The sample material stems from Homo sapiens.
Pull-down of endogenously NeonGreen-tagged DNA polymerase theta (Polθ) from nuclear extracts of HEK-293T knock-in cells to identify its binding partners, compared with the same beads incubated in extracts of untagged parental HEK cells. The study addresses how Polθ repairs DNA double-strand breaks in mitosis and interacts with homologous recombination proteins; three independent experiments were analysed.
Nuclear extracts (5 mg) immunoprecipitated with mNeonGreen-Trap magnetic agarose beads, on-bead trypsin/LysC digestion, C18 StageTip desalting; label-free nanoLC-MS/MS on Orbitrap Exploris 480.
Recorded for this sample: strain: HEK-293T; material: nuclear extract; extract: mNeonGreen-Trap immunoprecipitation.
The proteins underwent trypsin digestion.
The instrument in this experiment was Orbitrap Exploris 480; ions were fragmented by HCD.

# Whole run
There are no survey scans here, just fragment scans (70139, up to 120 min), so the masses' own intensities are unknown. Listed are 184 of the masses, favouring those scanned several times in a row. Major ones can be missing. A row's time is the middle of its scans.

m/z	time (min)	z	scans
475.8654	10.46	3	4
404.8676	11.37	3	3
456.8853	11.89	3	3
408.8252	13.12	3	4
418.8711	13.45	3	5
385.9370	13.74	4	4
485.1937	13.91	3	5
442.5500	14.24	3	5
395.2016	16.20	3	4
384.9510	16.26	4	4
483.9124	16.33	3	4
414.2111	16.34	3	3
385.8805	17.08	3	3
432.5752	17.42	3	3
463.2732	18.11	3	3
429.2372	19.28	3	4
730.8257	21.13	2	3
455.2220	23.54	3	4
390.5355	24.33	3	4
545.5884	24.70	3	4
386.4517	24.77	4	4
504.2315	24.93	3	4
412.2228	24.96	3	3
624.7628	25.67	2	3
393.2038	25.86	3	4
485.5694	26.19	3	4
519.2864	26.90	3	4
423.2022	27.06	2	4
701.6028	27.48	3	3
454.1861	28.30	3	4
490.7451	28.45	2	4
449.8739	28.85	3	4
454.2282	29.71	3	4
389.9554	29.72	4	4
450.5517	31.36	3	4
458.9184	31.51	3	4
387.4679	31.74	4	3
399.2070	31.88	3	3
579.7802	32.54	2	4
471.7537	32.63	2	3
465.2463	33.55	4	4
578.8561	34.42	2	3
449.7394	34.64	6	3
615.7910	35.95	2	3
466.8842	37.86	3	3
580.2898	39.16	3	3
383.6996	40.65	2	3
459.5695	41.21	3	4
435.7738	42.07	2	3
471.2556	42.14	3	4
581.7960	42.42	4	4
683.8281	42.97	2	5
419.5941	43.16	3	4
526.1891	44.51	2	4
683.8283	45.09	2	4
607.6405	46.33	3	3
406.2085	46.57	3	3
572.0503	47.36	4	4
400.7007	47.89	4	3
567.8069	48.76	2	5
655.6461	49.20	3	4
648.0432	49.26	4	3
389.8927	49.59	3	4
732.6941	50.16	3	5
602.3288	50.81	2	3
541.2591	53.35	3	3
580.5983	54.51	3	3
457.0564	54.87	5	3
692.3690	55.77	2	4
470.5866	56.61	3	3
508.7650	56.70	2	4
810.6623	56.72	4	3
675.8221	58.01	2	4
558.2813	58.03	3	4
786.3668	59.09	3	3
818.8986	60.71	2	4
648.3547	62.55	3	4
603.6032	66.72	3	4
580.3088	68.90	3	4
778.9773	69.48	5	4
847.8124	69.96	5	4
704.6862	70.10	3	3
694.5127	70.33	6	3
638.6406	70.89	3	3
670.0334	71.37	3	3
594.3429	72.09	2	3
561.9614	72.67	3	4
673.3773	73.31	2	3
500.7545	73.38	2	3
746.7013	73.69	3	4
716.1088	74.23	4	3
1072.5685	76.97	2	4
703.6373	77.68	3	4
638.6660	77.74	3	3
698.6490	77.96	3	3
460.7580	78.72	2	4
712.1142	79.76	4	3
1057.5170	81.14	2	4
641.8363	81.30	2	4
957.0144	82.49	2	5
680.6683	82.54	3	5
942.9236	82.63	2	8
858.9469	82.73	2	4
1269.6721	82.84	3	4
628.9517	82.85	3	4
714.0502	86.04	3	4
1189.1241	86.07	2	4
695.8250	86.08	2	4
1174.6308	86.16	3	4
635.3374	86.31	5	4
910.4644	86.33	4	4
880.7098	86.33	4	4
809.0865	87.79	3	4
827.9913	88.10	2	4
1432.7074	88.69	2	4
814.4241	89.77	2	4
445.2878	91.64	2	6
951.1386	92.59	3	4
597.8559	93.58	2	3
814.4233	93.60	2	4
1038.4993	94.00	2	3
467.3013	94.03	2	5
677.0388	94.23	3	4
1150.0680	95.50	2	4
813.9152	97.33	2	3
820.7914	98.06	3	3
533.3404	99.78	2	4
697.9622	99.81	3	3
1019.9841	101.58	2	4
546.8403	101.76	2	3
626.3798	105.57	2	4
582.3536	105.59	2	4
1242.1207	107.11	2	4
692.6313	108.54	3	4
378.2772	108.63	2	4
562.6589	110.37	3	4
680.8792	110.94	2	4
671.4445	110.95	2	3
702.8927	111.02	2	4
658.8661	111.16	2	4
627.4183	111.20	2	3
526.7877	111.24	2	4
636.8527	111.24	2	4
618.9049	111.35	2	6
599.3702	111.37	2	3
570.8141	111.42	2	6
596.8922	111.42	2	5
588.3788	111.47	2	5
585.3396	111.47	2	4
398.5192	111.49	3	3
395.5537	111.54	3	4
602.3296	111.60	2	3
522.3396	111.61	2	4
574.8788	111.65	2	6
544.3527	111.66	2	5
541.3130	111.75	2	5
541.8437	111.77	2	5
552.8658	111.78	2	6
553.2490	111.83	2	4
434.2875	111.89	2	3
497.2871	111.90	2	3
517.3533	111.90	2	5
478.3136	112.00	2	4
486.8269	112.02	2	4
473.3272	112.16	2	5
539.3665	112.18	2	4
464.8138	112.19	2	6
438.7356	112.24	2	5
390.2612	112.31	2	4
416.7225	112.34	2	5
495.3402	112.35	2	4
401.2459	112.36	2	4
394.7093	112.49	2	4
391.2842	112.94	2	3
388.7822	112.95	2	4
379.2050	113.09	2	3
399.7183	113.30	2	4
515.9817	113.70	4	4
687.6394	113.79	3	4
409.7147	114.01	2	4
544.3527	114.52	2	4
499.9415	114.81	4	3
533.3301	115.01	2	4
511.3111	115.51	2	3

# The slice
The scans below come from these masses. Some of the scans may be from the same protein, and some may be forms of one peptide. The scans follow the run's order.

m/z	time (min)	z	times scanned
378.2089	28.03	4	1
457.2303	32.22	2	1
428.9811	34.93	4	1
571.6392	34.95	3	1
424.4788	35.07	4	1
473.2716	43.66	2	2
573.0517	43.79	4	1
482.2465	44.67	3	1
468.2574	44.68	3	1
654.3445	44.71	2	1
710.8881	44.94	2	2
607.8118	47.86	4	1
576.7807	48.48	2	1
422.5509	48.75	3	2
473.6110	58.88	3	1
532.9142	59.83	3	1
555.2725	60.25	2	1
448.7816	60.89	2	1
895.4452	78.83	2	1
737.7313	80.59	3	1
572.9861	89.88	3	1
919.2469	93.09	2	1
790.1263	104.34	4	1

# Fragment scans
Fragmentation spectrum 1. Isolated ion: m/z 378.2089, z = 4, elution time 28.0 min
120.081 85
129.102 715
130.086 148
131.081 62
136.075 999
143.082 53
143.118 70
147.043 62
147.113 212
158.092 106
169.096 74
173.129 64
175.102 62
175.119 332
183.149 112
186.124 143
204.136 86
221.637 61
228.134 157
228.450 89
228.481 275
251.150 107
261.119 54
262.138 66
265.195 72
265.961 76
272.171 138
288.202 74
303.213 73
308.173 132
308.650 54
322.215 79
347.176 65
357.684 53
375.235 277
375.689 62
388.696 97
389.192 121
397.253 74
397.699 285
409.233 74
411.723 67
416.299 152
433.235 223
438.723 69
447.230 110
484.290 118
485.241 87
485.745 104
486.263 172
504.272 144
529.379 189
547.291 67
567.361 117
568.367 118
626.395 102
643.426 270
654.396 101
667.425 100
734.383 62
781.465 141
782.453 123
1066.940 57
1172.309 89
Peak identities:
- y1 +R, 175.119
- y2 +I, 288.202
- y3 +S, 375.235
- y4 +E, 504.272
- b2 +AA, 143.082
- b6(2+), 347.176
- b7(2+) +T, 397.699
- b8(2+) +V, 447.230
- y1-NH3, 158.092
- y4-H2O, 486.263
- b7-H2O(2+), 388.696
- b7-NH3(2+), 389.192
- b8-NH3(2+), 438.723
Top candidate: AAEHRQTVLESIR
Confidence: high, 99%

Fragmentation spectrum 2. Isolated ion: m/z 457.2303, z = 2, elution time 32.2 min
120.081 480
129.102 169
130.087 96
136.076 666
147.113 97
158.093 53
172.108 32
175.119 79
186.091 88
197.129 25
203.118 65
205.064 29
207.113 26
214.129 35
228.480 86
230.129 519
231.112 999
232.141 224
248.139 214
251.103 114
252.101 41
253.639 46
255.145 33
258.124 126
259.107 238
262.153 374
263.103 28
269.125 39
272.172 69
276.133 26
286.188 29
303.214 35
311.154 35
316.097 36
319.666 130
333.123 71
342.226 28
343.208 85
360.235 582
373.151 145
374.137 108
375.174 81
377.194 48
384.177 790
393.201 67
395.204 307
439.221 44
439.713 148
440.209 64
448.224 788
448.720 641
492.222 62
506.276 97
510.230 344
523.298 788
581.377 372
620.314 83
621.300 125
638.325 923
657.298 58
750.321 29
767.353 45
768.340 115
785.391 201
Peak identities:
- y1 +K, 147.113
- y2 +R, 303.214
- y3 +G, 360.235
- y4 +Y, 523.298
- y4(2+), 262.153
- y5 +D, 638.325
- y5(2+), 319.666
- y6 +F, 785.391
- y6(2+), 393.201
- b2 +QF, 276.133
- b6, 767.353
- b6(2+), 384.177
- y1-H2O, 129.102
- y1-NH3, 130.087
- y2-NH3, 286.188
- y3-H2O, 342.226
- y3-NH3, 343.208
- y4-NH3, 506.276
- y4-NH3(2+), 253.639
- y5-H2O, 620.314
- y5-NH3, 621.300
- y5-NH3(2+), 311.154
- b2-H2O, 258.124
- b2-NH3, 259.107
- b3-H2O, 373.151
- b3-NH3, 374.137
- b6-NH3, 750.321
- b6-H2O(2+), 375.174
- a2, 248.139
- precursor-H2O(2+), 448.224
- precursor-NH3(2+), 448.720
- GR internal, 214.129
- FD internal, 263.103
- YGR internal, 377.194
- DYGR internal, 492.222
- F immonium, 120.081
- Y immonium, 136.076
Top candidate: QFDYGRK
Confidence: high, 99%

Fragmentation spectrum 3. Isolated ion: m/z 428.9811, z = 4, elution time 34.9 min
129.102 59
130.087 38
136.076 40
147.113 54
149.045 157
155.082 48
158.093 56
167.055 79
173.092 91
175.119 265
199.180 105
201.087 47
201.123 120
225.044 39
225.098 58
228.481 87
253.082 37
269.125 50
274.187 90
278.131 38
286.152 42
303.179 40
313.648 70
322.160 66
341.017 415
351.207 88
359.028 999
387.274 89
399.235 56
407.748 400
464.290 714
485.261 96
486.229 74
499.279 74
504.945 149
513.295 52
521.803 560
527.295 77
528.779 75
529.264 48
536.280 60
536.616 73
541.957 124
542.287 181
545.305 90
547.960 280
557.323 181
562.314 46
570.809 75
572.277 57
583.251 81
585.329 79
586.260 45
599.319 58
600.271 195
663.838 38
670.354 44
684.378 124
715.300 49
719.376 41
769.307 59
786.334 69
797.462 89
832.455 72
Peak identities:
- y1 +R, 175.119
- y4 +EQI, 545.305
- y5(2+) +R, 351.207
- y6(2+) +I, 407.748
- y7(2+) +I, 464.290
- y8(2+) +D, 521.803
- y9(2+) +A, 557.323
- y12(3+) +REN, 504.945
- y13(3+) +E, 547.960
- b2 +AE, 201.087
- b4 +RE, 486.229
- b5 +N, 600.271
- b7 +AD, 786.334
- y1-NH3, 158.093
- y3-NH3, 399.235
- y4-H2O, 527.295
- y5-NH3, 684.378
- y6-NH3, 797.462
- y8-NH3(2+), 513.295
- y11-NH3(2+), 670.354
- b5-NH3, 583.251
- b7-NH3, 769.307
- a2, 173.092
- a5, 572.277
- ER internal, 286.152
Top candidate: AERENADIIREQIR
Confidence: high, 98%

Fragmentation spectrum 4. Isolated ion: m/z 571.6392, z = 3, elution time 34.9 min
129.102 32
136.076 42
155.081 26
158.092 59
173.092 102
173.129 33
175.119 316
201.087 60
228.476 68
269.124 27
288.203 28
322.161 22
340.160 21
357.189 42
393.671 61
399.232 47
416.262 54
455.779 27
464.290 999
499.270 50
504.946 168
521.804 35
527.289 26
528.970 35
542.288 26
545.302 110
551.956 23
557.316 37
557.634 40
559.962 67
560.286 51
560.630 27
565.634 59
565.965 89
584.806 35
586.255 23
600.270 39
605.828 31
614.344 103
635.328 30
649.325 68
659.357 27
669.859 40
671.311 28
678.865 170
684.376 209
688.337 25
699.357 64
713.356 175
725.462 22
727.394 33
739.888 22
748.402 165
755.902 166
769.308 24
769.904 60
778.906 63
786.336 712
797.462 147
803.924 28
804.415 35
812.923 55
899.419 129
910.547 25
Same neutral mass as scan 3, in a different charge state and at about the same time. Recurring here: that scan's b5, b7, y1, y4, y7(2+), y8(2+), y9(2+) and y12(3+).
Peak identities:
- y1 +R, 175.119
- y2 +I, 288.203
- y3 +Q, 416.262
- y4 +E, 545.302
- y7(2+) +IIR, 464.290
- y8(2+) +D, 521.804
- y9(2+) +A, 557.316
- y10(2+) +N, 614.344
- y11(2+) +E, 678.865
- y12(3+) +R, 504.946
- b2 +AE, 201.087
- b3 +R, 357.189
- b5 +EN, 600.270
- b6 +A, 671.311
- b7 +D, 786.336
- b7(2+), 393.671
- b8 +I, 899.419
- b10(2+) +IR, 584.806
- b11(2+) +E, 649.325
- b12(2+) +Q, 713.356
- b13(2+) +I, 769.904
- y1-NH3, 158.092
- y3-NH3, 399.232
- y4-H2O, 527.289
- y5-NH3, 684.376
- y6-NH3, 797.462
- y7-NH3, 910.547
- y7-NH3(2+), 455.779
- y10-NH3(2+), 605.828
- y11-H2O(2+), 669.859
- y12-NH3(2+), 748.402
- y13-NH3(2+), 812.923
- b3-NH3, 340.160
- b7-NH3, 769.308
- a2, 173.092
- precursor-H2O(3+), 565.634
- precursor-NH3(3+), 565.965
Top candidate: AERENADIIREQIR
Confidence: high, 99%

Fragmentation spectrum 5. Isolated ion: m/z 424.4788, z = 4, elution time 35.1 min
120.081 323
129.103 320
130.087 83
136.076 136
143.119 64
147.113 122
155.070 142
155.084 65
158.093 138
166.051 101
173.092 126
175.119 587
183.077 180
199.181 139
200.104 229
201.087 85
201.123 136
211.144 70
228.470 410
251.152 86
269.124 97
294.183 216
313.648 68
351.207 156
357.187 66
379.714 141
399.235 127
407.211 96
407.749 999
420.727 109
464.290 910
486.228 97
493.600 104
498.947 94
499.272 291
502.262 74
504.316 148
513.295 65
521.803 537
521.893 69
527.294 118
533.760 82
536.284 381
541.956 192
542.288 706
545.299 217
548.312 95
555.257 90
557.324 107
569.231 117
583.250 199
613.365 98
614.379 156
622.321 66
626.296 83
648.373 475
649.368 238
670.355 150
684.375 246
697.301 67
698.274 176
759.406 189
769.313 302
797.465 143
Peak identities: -
Top candidate: no confident match

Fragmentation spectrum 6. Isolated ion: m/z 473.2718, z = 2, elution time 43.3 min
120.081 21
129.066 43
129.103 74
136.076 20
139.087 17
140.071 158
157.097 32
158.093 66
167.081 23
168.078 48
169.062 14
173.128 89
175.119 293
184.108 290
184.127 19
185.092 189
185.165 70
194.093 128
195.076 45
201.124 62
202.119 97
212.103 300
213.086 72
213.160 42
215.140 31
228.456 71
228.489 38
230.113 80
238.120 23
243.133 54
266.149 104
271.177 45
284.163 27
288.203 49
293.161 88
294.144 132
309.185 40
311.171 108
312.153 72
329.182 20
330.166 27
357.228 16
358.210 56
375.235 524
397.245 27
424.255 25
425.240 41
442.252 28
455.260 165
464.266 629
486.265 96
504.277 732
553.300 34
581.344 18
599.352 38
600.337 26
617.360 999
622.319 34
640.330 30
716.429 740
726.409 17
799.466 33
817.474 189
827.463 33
Against scan 1, this peptide measures about 564.28 Da lighter. Recurring here: that scan's y1, y2, y3 and y4.
Peak identities:
- y1 +R, 175.119
- y2 +I, 288.203
- y3 +S, 375.235
- y4 +E, 504.277
- y5 +L, 617.360
- y5(2+), 309.185
- y6 +V, 716.429
- y7 +T, 817.474
- b2 +QT, 230.113
- b3 +V, 329.182
- y1-NH3, 158.093
- y2-NH3, 271.177
- y3-H2O, 357.228
- y3-NH3, 358.210
- y4-H2O, 486.265
- y5-H2O, 599.352
- y5-NH3, 600.337
- y7-H2O, 799.466
- b2-H2O, 212.103
- b2-NH3, 213.086
- b3-H2O, 311.171
- b3-NH3, 312.153
- b4-H2O, 424.255
- b4-NH3, 425.240
- b5-H2O, 553.300
- b6-H2O, 640.330
- a2, 202.119
- precursor-H2O(2+), 464.266
- TV-CO internal, 173.128
- VL-CO internal, 185.165
- TV internal, 201.124
- VL internal, 213.160
- LE-CO internal, 215.140
- LE internal, 243.133
- LES internal, 330.166
Top candidate: QTVLESIR
Confidence: high, 99%

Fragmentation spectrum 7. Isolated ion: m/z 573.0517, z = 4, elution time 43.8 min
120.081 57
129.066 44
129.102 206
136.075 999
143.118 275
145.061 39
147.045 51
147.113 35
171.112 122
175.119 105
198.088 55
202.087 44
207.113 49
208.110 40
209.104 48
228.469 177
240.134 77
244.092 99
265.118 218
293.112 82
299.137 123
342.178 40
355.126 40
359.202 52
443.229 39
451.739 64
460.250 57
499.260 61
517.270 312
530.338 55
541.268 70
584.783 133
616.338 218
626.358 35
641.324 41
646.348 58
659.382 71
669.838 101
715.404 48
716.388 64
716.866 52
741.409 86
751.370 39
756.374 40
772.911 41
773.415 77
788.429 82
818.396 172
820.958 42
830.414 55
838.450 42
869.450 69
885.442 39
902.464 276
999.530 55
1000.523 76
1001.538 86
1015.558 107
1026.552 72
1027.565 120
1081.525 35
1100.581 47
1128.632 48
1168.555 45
Peak identities:
- y1 +K, 147.113
- y4 +NLR, 530.338
- y5 +E, 659.382
- y6 +E, 788.429
- y7 +N, 902.464
- y7(2+), 451.739
- y8 +L, 1015.558
- y9 +L, 1128.632
- y13(2+), 820.958
- b2 +YE, 293.112
- y1-H2O, 129.102
- y7-NH3, 885.442
- y7-NH3(2+), 443.229
- a2, 265.118
- Y immonium, 136.075
Top candidate: YEDQLKQQQLLNEENLRK
Confidence: high, 99%
Likely interfering peptide: AVLM(ox)EKPDVVVGTPSR (3+), giving b2 171.112, y1 175.119, y3 359.202, y4 460.250, y5 517.270, y6 616.338, y10 1026.552

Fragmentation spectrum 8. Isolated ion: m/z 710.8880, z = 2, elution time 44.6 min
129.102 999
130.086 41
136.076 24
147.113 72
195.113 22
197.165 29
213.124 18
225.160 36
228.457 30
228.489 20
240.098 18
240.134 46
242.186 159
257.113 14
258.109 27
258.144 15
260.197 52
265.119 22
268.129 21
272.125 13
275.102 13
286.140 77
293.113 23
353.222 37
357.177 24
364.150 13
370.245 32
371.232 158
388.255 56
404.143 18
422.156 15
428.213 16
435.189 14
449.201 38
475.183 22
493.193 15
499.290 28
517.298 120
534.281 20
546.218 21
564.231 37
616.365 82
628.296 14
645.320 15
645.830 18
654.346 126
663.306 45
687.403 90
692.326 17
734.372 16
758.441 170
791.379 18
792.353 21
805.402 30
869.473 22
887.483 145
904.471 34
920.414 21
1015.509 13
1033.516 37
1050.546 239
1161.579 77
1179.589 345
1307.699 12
Peak identities:
- y1 +K, 147.113
- y2 +L, 260.197
- y3 +Q, 388.255
- y4 +E, 517.298
- y5 +V, 616.365
- y6 +A, 687.403
- y7 +A, 758.441
- y8 +E, 887.483
- y9 +Y, 1050.546
- y10 +E, 1179.589
- y11(2+) +K, 654.346
- b2 +LK, 242.186
- b3 +E, 371.232
- b6 +YEA, 734.372
- b7 +A, 805.402
- b8 +V, 904.471
- b9 +E, 1033.516
- b10 +Q, 1161.579
- y1-H2O, 129.102
- y1-NH3, 130.086
- y3-H2O, 370.245
- y4-H2O, 499.290
- y8-H2O, 869.473
- y11-NH3(2+), 645.830
- b2-NH3, 225.160
- b3-H2O, 353.222
- b5-H2O, 645.320
- b9-H2O, 1015.509
- EQ-H2O internal, 240.098
- KE-H2O internal, 240.134
- EQ internal, 258.109
- KE internal, 258.144
- EY-CO internal, 265.119
- EAA internal, 272.125
- EY-H2O internal, 275.102
- EY internal, 293.113
- VEQ internal, 357.177
- YEA internal, 364.150
- EYE-H2O internal, 404.143
- EYE internal, 422.156
- AVEQ internal, 428.213
- YEAA internal, 435.189
- EYEA internal, 493.193
- Y immonium, 136.076
Top candidate: LKEYEAAVEQLK
Confidence: high, 99%

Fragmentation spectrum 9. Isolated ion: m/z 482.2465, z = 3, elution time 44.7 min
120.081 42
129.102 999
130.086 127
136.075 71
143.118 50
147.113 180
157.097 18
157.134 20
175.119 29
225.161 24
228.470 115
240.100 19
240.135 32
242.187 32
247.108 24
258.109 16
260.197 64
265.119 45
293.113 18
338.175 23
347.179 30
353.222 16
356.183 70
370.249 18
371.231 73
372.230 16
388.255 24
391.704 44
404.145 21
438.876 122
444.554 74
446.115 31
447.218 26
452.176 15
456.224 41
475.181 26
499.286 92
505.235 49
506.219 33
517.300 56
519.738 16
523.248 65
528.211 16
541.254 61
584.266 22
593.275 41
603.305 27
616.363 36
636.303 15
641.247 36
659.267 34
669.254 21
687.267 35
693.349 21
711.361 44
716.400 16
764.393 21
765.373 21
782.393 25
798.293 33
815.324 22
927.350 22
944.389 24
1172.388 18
Relative to scan 8, the neutral mass is about 23.96 Da heavier. Shared peaks include that scan's b2, b3, y1, y2 and y3. Shifted by that mass: that scan's y4 to 541.254, y6 to 711.361, y7 to 782.393.
Peak identities:
- y1 +K, 147.113
- y2 +L, 260.197
- y3 +Q, 388.255
- y4 +E(al), 541.254
- y6 +AV, 711.361
- y6(2+), 356.183
- y7 +A, 782.393
- y7(2+), 391.704
- y8(2+) +E, 456.224
- y11(3+) +KEY, 444.554
- b2 +LK, 242.187
- b3 +E, 371.231
- b10(2+), 593.275
- y1-H2O, 129.102
- y1-NH3, 130.086
- y4-H2O, 523.248
- y6-H2O, 693.349
- y6-H2O(2+), 347.179
- y7-H2O, 764.393
- y7-NH3, 765.373
- y8-H2O(2+), 447.218
- b2-NH3, 225.161
- b3-H2O, 353.222
- b10-H2O(2+), 584.266
- Y immonium, 136.075
Top candidate: LKEYEAAVEQLK, carrying an aluminium ion in place of three protons (+23.958 Da) at an undetermined site
Confidence: fairly high, 90%

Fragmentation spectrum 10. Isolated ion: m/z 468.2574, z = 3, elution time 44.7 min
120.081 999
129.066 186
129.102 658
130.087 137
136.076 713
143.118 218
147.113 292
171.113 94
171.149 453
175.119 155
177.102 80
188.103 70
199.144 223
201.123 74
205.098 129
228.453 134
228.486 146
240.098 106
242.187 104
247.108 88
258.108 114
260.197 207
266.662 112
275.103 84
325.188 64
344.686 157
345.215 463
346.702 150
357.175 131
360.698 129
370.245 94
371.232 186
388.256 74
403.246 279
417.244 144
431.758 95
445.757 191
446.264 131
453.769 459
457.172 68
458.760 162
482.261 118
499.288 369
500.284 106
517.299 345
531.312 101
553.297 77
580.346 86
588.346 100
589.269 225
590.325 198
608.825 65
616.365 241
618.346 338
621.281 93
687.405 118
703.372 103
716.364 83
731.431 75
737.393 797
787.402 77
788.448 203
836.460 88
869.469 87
Against scan 8, the neutral mass is about 18.01 Da lighter. Shared peaks include that scan's b2, b3, y1, y2, y3, y4, y5 and y6. Moved by the same mass: scan 8's b6 to 716.364, b7 to 787.402, y8 to 869.469.
Peak identities:
- y1 +K, 147.113
- y2 +L, 260.197
- y3 +Q, 388.256
- y4 +E, 517.299
- y5 +V, 616.365
- y6 +A, 687.405
- y8 +E(-h2o)A, 869.469
- b2 +LK, 242.187
- b3 +E, 371.232
- b6 +YE(-h2o)A, 716.364
- b7 +A, 787.402
- y1-H2O, 129.102
- y1-NH3, 130.087
- y3-H2O, 370.245
- y4-H2O, 499.288
- VEQ internal, 357.175
- Y immonium, 136.076
Top candidate: LKEYE(-h2o)AAVEQLK
Confidence: low, 55%
Alternative assignments: LKE(-h2o)YEAAVEQLK - very low, 35%

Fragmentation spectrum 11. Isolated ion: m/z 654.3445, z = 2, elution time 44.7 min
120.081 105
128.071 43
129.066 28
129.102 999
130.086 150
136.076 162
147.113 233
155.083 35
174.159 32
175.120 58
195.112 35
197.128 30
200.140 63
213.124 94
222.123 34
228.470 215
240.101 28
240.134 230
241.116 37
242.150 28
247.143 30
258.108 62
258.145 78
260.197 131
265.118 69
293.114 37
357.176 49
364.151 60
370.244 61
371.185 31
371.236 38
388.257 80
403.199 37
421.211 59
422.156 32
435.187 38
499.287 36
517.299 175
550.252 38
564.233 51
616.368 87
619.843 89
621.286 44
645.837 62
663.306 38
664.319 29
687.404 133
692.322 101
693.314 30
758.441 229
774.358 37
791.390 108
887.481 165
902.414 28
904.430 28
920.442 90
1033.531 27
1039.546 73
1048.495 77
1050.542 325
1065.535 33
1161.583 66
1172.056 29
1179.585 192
Relative to scan 8, the neutral mass is about 113.09 Da lighter. Shared peaks include that scan's y3, y4, y5, y6, y7, y8, y9 and y10. Shifted by that mass: scan 8's b3 to 258.145 (b2 here), b6 to 621.286 (b5 here), b7 to 692.322 (b6 here), b8 to 791.390 (b7 here), b9 to 920.442 (b8 here).
Peak identities:
- y1 +K, 147.113
- y2 +L, 260.197
- y3 +Q, 388.257
- y4 +E, 517.299
- y5 +V, 616.368
- y6 +A, 687.404
- y7 +A, 758.441
- y8 +E, 887.481
- y9 +Y, 1050.542
- y10 +E, 1179.585
- b2 +KE, 258.145
- b3 +Y, 421.211
- b4 +E, 550.252
- b5 +A, 621.286
- b6 +A, 692.322
- b7 +V, 791.390
- b8 +E, 920.442
- b9 +Q, 1048.495
- b10 +L, 1161.583
- y1-H2O, 129.102
- y1-NH3, 130.086
- y3-H2O, 370.244
- y3-NH3, 371.236
- y4-H2O, 499.287
- y9-NH3, 1033.531
- b2-H2O, 240.134
- b2-NH3, 241.116
- b3-H2O, 403.199
- b7-NH3, 774.358
- b8-H2O, 902.414
- precursor-NH3(2+), 645.837
- QL internal, 242.150
- EQ internal, 258.108
- EY-CO internal, 265.118
- EY internal, 293.114
- VEQ internal, 357.176
- YEA internal, 364.151
- EYE internal, 422.156
- YEAA internal, 435.187
- Y immonium, 136.076
Top candidate: KEYEAAVEQLK
Confidence: high, 99%

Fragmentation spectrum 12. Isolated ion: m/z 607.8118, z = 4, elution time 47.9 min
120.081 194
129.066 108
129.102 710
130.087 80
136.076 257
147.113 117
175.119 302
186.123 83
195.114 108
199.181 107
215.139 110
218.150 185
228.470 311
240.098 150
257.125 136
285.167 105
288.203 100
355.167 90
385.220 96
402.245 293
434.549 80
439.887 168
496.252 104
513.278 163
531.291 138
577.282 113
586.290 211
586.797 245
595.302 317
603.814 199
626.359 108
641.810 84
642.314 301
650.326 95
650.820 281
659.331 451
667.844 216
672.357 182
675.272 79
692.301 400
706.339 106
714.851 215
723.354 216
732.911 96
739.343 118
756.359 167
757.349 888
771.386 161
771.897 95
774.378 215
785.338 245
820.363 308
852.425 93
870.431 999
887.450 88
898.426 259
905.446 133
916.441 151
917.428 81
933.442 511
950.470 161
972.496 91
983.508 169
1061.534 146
Peak identities:
- y1 +R, 175.119
- y2 +L, 288.203
- y3 +N, 402.245
- y4 +E, 531.291
- y6 +NE, 774.378
- y7 +L, 887.450
- b5, 675.272
- b9(2+), 586.797
- b10(2+) +Q, 650.820
- b11(2+) +Q, 714.851
- b12(2+) +L, 771.386
- y3-NH3, 385.220
- y4-H2O, 513.278
- y5-H2O, 642.314
- y6-H2O, 756.359
- y6-NH3, 757.349
- y7-NH3, 870.431
- y8-NH3, 983.508
- b10-H2O(2+), 641.810
- b11-NH3(2+), 706.339
- QQ internal, 257.125
- Y immonium, 136.076
Top candidate: (pyro)-QRYEDQLKQQQLLNEENLR
Confidence: high, 99%

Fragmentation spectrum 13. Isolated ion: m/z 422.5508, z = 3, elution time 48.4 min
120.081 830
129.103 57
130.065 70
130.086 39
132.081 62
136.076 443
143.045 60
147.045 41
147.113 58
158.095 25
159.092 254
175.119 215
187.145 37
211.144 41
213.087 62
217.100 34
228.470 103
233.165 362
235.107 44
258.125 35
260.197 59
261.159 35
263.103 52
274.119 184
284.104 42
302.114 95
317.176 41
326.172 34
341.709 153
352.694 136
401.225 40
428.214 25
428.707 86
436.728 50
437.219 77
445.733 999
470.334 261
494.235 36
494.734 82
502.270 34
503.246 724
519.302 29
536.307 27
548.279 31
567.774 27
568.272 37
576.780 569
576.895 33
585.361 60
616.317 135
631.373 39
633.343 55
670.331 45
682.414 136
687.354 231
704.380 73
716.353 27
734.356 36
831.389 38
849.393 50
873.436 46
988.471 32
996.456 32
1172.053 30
Peak identities:
- y1 +R, 175.119
- y4 +TSR, 519.302
- y5 +N, 633.343
- y5(2+), 317.176
- y6 +A, 704.380
- y6(2+), 352.694
- y7(2+) +W, 445.733
- y8(2+) +D, 503.246
- y9(2+) +F, 576.780
- b2 +LF, 261.159
- y1-NH3, 158.095
- y3-NH3, 401.225
- y4-NH3, 502.270
- y5-NH3, 616.317
- y6-NH3, 687.354
- y7-NH3, 873.436
- y7-H2O(2+), 436.728
- y7-NH3(2+), 437.219
- y8-NH3(2+), 494.734
- y9-H2O(2+), 567.774
- y9-NH3(2+), 568.272
- a2, 233.165
- FD-CO internal, 235.107
- WA internal, 258.125
- FD internal, 263.103
- DW-CO internal, 274.119
- DW internal, 302.114
- F immonium, 120.081
- W immonium, 159.092
Top candidate: LFDWANTSRR
Confidence: high, 99%

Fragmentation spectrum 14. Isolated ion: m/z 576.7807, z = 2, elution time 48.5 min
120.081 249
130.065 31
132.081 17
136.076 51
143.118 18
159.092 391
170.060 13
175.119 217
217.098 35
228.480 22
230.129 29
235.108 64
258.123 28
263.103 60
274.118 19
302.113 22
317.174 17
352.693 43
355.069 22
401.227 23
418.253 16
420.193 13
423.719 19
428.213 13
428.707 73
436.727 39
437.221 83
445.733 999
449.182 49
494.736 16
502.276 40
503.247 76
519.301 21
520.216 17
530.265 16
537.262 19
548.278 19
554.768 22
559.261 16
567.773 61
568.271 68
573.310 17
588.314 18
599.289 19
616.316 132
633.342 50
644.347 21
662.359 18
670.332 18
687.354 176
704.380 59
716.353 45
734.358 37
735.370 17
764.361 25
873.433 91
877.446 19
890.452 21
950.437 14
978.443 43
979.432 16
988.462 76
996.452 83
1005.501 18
Compared with scan 13, this peptide measures about 113.08 Da lighter. Recurring here: that scan's y1, y4, y5, y5(2+), y6, y6(2+), y7(2+) and y8(2+).
Peak identities:
- y1 +R, 175.119
- y3 +SR, 418.253
- y4 +T, 519.301
- y5 +N, 633.342
- y5(2+), 317.174
- y6 +A, 704.380
- y6(2+), 352.693
- y7 +W, 890.452
- y7(2+), 445.733
- y8(2+) +D, 503.247
- b2 +FD, 263.103
- b3 +W, 449.182
- b4 +A, 520.216
- b8, 978.443
- y3-NH3, 401.227
- y4-NH3, 502.276
- y5-NH3, 616.316
- y6-NH3, 687.354
- y7-NH3, 873.433
- y7-H2O(2+), 436.727
- y7-NH3(2+), 437.221
- y8-NH3, 988.462
- y8-NH3(2+), 494.736
- a2, 235.108
- precursor-H2O(2+), 567.773
- precursor-NH3(2+), 568.271
- WA-CO internal, 230.129
- WA internal, 258.123
- DW-CO internal, 274.118
- DW internal, 302.113
- F immonium, 120.081
- W immonium, 159.092
Top candidate: FDWANTSRR
Confidence: high, 99%

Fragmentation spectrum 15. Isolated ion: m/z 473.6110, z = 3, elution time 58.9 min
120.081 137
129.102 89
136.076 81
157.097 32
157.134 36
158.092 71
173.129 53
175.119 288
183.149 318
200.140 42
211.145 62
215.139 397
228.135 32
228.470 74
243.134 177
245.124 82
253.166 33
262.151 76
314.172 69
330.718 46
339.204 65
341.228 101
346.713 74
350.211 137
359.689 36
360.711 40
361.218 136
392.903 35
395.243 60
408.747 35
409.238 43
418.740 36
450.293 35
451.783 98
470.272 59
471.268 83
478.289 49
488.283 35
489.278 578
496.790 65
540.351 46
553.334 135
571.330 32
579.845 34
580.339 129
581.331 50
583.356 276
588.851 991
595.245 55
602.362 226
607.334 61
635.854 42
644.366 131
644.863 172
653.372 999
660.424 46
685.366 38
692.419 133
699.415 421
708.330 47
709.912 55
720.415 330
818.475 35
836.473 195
Peak identities:
- y1 +R, 175.119
- y2 +S, 262.151
- y3 +V, 361.218
- y4 +Q, 489.278
- y5 +I, 602.362
- y6 +P, 699.415
- y6(2+), 350.211
- y7 +H, 836.473
- y7(2+), 418.740
- y8(2+) +R, 496.790
- y9(2+) +L, 553.334
- y10(2+) +A, 588.851
- y10(3+), 392.903
- y11(2+) +E, 653.372
- b2 +LE, 243.134
- b3 +A, 314.172
- b5 +LR, 583.356
- b6 +H, 720.415
- b6(2+), 360.711
- b7(2+) +P, 409.238
- y1-NH3, 158.092
- y2-NH3, 245.124
- y4-H2O, 471.268
- y8-NH3(2+), 488.283
- y10-H2O(2+), 579.845
- y10-NH3(2+), 580.339
- y11-H2O(2+), 644.366
- y11-NH3(2+), 644.863
- a2, 215.139
- a6, 692.419
- precursor(2+), 709.912
- PI-CO internal, 183.149
- QV-CO internal, 200.140
- PI internal, 211.145
- QV internal, 228.135
- PIQ internal, 339.204
- ALR internal, 341.228
- EALR internal, 470.272
- ALRH internal, 478.289
Top candidate: LEALRHPIQVSR
Confidence: high, 99%

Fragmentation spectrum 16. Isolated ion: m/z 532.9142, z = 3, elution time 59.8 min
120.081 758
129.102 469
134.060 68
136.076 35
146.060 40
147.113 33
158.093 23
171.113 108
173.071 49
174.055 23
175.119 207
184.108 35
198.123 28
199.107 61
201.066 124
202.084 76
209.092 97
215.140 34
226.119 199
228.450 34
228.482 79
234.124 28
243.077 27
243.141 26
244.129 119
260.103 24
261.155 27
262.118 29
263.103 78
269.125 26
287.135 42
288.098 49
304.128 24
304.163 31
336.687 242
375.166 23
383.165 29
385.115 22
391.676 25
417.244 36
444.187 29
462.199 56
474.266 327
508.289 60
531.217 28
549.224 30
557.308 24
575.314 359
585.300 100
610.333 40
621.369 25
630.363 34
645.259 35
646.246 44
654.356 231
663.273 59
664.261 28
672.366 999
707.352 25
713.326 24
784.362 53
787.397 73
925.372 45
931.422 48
Peak identities:
- y1 +R, 175.119
- y2 +E, 304.163
- y3 +L, 417.244
- y4 +G, 474.266
- y5 +T, 575.314
- y6 +P, 672.366
- y6(2+), 336.687
- y7 +D, 787.397
- b2 +DK, 244.129
- b3 +W(diox), 462.199
- b4 +S, 549.224
- b5 +N, 663.273
- b7 +FD, 925.372
- y1-NH3, 158.093
- y2-NH3, 287.135
- y5-H2O, 557.308
- y6-H2O, 654.356
- b2-H2O, 226.119
- b3-H2O, 444.187
- b4-H2O, 531.217
- b5-H2O, 645.259
- b5-NH3, 646.246
- GL internal, 171.113
- PT internal, 199.107
- SN internal, 202.084
- NF-CO internal, 234.124
- NF internal, 262.118
- FD internal, 263.103
- F immonium, 120.081
Top candidate: DKW(diox)SNFDPTGLER
Confidence: fairly high, 90%

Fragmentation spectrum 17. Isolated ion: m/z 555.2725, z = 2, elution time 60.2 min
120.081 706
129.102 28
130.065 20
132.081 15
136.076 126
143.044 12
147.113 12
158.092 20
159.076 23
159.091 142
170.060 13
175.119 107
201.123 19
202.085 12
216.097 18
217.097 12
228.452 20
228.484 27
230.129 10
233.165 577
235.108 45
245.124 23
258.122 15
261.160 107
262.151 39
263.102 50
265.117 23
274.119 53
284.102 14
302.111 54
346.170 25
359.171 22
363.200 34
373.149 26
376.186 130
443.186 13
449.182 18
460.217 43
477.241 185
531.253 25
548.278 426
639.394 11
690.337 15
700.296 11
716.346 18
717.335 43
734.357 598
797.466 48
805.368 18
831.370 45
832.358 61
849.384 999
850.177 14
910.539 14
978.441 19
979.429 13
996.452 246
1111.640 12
Relative to scan 13, the neutral mass is about 156.10 Da lighter. The peaks in common include scan 13's b2 and y1. Shifted by that mass: scan 13's y4 to 363.200 (y3 here), y5 to 477.241 (y4 here), y6 to 548.278 (y5 here).
Peak identities:
- y1 +R, 175.119
- y2 +S, 262.151
- y3 +T, 363.200
- y4 +N, 477.241
- y5 +A, 548.278
- y6 +W, 734.357
- y7 +D, 849.384
- y8 +F, 996.452
- b2 +LF, 261.160
- b3 +D, 376.186
- y1-NH3, 158.092
- y2-NH3, 245.124
- y3-NH3, 346.170
- y4-NH3, 460.217
- y5-NH3, 531.253
- y6-H2O, 716.346
- y6-NH3, 717.335
- y6-NH3(2+), 359.171
- y7-NH3, 832.358
- y8-H2O, 978.441
- y8-NH3, 979.429
- b7-NH3, 831.370
- a2, 233.165
- NT internal, 216.097
- WA-CO internal, 230.129
- FD-CO internal, 235.108
- WA internal, 258.122
- FD internal, 263.102
- DW-CO internal, 274.119
- DW internal, 302.111
- DWA internal, 373.149
- FDW internal, 449.182
- F immonium, 120.081
- W immonium, 159.091
Top candidate: LFDWANTSR
Confidence: high, 99%

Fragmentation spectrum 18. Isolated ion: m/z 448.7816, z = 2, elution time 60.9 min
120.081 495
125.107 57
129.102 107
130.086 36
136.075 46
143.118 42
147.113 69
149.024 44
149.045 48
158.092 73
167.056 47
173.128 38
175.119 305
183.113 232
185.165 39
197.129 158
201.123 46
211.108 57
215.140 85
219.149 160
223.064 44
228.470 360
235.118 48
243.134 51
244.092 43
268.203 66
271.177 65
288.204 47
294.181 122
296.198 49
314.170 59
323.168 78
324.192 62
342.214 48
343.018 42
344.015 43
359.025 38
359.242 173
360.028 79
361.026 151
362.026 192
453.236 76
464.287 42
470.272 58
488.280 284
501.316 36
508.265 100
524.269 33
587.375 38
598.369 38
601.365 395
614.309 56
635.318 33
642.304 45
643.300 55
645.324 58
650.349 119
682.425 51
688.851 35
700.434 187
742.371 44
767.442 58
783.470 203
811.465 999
Peak identities:
- y1 +R, 175.119
- y2 +L, 288.204
- y3 +A, 359.242
- y4 +E, 488.280
- y5 +L, 601.365
- y6 +V, 700.434
- y7 +T(-h2o), 783.470
- b2 +IT(-h2o), 197.129
- b3 +V, 296.198
- y1-NH3, 158.092
- y2-NH3, 271.177
- y3-NH3, 342.214
- y4-H2O, 470.272
- y6-H2O, 682.425
- a3, 268.203
- LEA internal, 314.170
Top candidate: IT(-h2o)VLEALR
Confidence: fairly high, 90%

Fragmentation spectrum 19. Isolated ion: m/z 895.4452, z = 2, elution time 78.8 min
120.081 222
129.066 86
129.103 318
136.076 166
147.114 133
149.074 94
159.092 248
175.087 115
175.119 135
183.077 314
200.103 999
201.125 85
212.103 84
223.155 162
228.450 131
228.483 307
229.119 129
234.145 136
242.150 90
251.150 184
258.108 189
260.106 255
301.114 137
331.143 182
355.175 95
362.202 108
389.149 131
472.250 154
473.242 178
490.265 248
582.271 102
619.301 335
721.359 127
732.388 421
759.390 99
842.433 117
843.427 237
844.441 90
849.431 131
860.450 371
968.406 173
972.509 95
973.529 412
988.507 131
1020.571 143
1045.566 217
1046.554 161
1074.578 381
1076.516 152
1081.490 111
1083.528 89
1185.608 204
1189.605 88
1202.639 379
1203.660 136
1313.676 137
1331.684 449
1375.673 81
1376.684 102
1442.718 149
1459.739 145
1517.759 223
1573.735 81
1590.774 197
Peak identities:
- y1 +K, 147.114
- y2 +S, 234.145
- y3 +Q, 362.202
- y4 +Q, 490.265
- y5 +E, 619.301
- y6 +L, 732.388
- y7 +Q, 860.450
- y8 +L, 973.529
- y9 +T, 1074.578
- y10 +Q, 1202.639
- y11 +E, 1331.684
- y12 +Q, 1459.739
- y13 +M, 1590.774
- b2 +AQ, 200.103
- b3 +M, 331.143
- y1-H2O, 129.103
- y4-H2O, 472.250
- y4-NH3, 473.242
- y7-H2O, 842.433
- y7-NH3, 843.427
- y10-NH3, 1185.608
- y11-H2O, 1313.676
- y12-NH3, 1442.718
- y12-H2O(2+), 721.359
- y13-NH3, 1573.735
- b2-NH3, 183.077
- LQ internal, 242.150
- QE internal, 258.108
- QM internal, 260.106
- MQE internal, 389.149
Top candidate: AQMQEQTLQLEQQSK
Confidence: high, 99%

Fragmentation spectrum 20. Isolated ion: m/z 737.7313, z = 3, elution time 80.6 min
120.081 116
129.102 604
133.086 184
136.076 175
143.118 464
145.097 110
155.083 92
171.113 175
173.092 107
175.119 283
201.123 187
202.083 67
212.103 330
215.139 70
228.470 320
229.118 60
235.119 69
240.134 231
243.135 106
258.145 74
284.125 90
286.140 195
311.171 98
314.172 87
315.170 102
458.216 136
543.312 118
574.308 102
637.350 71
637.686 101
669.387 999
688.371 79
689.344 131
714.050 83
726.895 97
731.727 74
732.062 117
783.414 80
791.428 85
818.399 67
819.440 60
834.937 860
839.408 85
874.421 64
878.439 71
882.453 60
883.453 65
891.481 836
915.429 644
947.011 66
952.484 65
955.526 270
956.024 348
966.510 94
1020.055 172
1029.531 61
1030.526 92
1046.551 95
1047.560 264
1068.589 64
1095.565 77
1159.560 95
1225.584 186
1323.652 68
Peak identities:
- y1 +R, 175.119
- y6, 783.414
- y9 +ATL, 1068.589
- y11(2+) +LR, 669.387
- y12(2+) +D, 726.895
- y13(2+) +E, 791.428
- y14(2+) +S, 834.937
- y15(2+) +I, 891.481
- y16(2+) +K, 955.526
- y16(3+), 637.350
- y17(2+) +E, 1020.055
- y18(3+) +T, 714.050
- b2 +AT, 173.092
- b5 +EKI, 543.312
- b8 +SED, 874.421
- y16-NH3(2+), 947.011
- b2-H2O, 155.083
- b3-H2O, 284.125
- a2, 145.097
- precursor-H2O(3+), 731.727
- precursor-NH3(3+), 732.062
- IS internal, 201.123
- TL internal, 215.139
- DL internal, 229.118
- EK-H2O internal, 240.134
- EK internal, 258.145
- F immonium, 120.081
- Y immonium, 136.076
- y16(3+) isotope, 637.686
- y16(2+) isotope, 956.024
Top candidate: ATEKISEDLRATLNAFLYR
Confidence: high, 99%

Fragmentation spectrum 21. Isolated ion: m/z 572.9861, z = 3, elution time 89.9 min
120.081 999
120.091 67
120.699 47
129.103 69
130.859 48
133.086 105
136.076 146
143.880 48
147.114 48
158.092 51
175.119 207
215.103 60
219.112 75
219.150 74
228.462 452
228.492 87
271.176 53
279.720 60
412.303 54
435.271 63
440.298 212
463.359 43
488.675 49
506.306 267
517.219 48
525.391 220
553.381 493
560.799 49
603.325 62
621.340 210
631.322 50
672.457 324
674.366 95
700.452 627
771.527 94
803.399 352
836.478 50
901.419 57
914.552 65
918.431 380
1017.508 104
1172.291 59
Peak identities:
- y1 +R, 175.119
- y3 +FL, 435.271
- y4 +A, 506.306
- y5 +D(-h2o), 603.325
- y6 +A, 674.366
- y7 +E, 803.399
- y8 +D, 918.431
- y9 +V, 1017.508
- b4, 440.298
- b5 +L, 553.381
- b6 +F, 700.452
- b8 +VD, 914.552
- y1-NH3, 158.092
- y2-NH3, 271.176
- a4, 412.303
- a5, 525.391
- a6, 672.457
- VD internal, 215.103
- AF internal, 219.112
- F immonium, 120.081
Top candidate: RGLLLFVDEAD(-h2o)AFLR
Confidence: medium, 65%
Alternative assignments: RGLLLFVDE(-h2o)ADAFLR - very low, 20%

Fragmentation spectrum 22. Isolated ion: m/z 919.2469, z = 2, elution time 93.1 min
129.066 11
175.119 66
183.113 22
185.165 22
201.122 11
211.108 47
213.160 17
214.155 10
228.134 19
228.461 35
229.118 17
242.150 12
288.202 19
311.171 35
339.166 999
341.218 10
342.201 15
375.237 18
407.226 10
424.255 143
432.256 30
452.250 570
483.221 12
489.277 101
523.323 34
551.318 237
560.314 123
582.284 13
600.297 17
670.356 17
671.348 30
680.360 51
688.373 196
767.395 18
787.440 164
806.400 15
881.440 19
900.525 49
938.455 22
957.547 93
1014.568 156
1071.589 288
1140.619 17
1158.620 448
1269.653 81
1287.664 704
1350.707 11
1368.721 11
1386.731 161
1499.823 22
Peak identities: -
Top candidate: none found

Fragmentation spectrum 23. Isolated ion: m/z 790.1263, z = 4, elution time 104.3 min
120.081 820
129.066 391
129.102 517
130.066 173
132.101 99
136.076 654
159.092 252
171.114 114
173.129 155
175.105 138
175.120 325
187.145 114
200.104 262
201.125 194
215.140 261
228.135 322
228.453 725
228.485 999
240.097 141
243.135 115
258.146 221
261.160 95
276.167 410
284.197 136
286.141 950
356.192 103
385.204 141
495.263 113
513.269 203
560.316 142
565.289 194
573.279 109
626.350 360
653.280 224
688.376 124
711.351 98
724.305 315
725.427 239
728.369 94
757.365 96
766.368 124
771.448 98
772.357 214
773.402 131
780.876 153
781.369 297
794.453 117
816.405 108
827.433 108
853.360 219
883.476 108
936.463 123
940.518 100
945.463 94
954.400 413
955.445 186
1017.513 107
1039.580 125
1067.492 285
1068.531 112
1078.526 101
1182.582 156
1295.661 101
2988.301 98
Peak identities:
- y1 +R, 175.120
- y2 +T, 276.167
- y5 +MMD, 653.280
- y6 +A, 724.305
- y7 +E, 853.360
- y8 +T, 954.400
- y9 +L, 1067.492
- b2 +EI, 243.135
- b6, 626.350
- b7 +V, 725.427
- b8-H2O, 794.453
- a2, 215.140
- AVS internal, 258.146
- LAV internal, 284.197
- Y immonium, 136.076
- W immonium, 159.092
Top candidate: EIAQLAVSWQATAYASEDGVLTEAMMDTR
Confidence: medium, 80%
Alternative assignments: EIAQALVSWQATAYASEDGVLTEAMMDTR - very low, 10%

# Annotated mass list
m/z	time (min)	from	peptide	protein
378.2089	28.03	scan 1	AAEHRQTVLESIR	ATAD3A
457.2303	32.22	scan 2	QFDYGRK	ATAD3A (or a close relative)
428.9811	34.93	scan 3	AERENADIIREQIR	ATAD3A (or a close relative)
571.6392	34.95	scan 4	AERENADIIREQIR	ATAD3A (or a close relative)
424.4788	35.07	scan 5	unlabelled	-
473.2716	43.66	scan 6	QTVLESIR	ATAD3A (or a close relative)
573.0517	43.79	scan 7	YEDQLKQQQLLNEENLRK	ATAD3A (or a close relative)
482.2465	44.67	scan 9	LKEYEAAVEQLK and an aluminium ion in place of three protons (+23.958 Da), position not fixed by the fragments	ATAD3A (or a close relative)
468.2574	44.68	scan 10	LKEYE(-h2o)AAVEQLK (site uncertain)	ATAD3A (or a close relative)
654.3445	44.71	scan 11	KEYEAAVEQLK	ATAD3A (or a close relative)
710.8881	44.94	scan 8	LKEYEAAVEQLK	ATAD3A (or a close relative)
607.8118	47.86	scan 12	(pyro)-QRYEDQLKQQQLLNEENLR	ATAD3A (or a close relative)
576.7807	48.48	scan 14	FDWANTSRR	ATAD3A (or a close relative)
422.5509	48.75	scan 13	LFDWANTSRR	ATAD3A (or a close relative)
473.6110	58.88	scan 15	LEALRHPIQVSR	ATAD3A (or a close relative)
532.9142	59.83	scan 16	DKW(diox)SNFDPTGLER	ATAD3A (or a close relative)
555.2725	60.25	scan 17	LFDWANTSR	ATAD3A (or a close relative)
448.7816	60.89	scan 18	IT(-h2o)VLEALR	ATAD3A (or a close relative)
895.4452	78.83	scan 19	AQMQEQTLQLEQQSK	ATAD3A (or a close relative)
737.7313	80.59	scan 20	ATEKISEDLRATLNAFLYR	ATAD3A (or a close relative)
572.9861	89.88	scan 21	RGLLLFVDEAD(-h2o)AFLR (site uncertain)	ATAD3A (or a close relative)
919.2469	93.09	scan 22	unlabelled	-
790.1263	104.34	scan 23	EIAQLAVSWQATAYASEDGVLTEAMMDTR (uncertain)	ATAD3A, if the peptide is right

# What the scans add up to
- Scans 1, 2, 3, 4, 6, 7, 8, 9, 10, 11, 12, 13, 14, 15, 16, 17, 18, 19, 20 and 21: 17 peptides of ATPase family AAA domain-containing protein 3A (ATAD3A, Q9NVI7). These scans cover residues 45-57, 78-104, 139-158, 199-212, 215-227, 291-305, 395-418, 421-439 and 508-514 of its 586 residues. 16 of the peptides could also come from a close relative. Scan 23 may belong here too.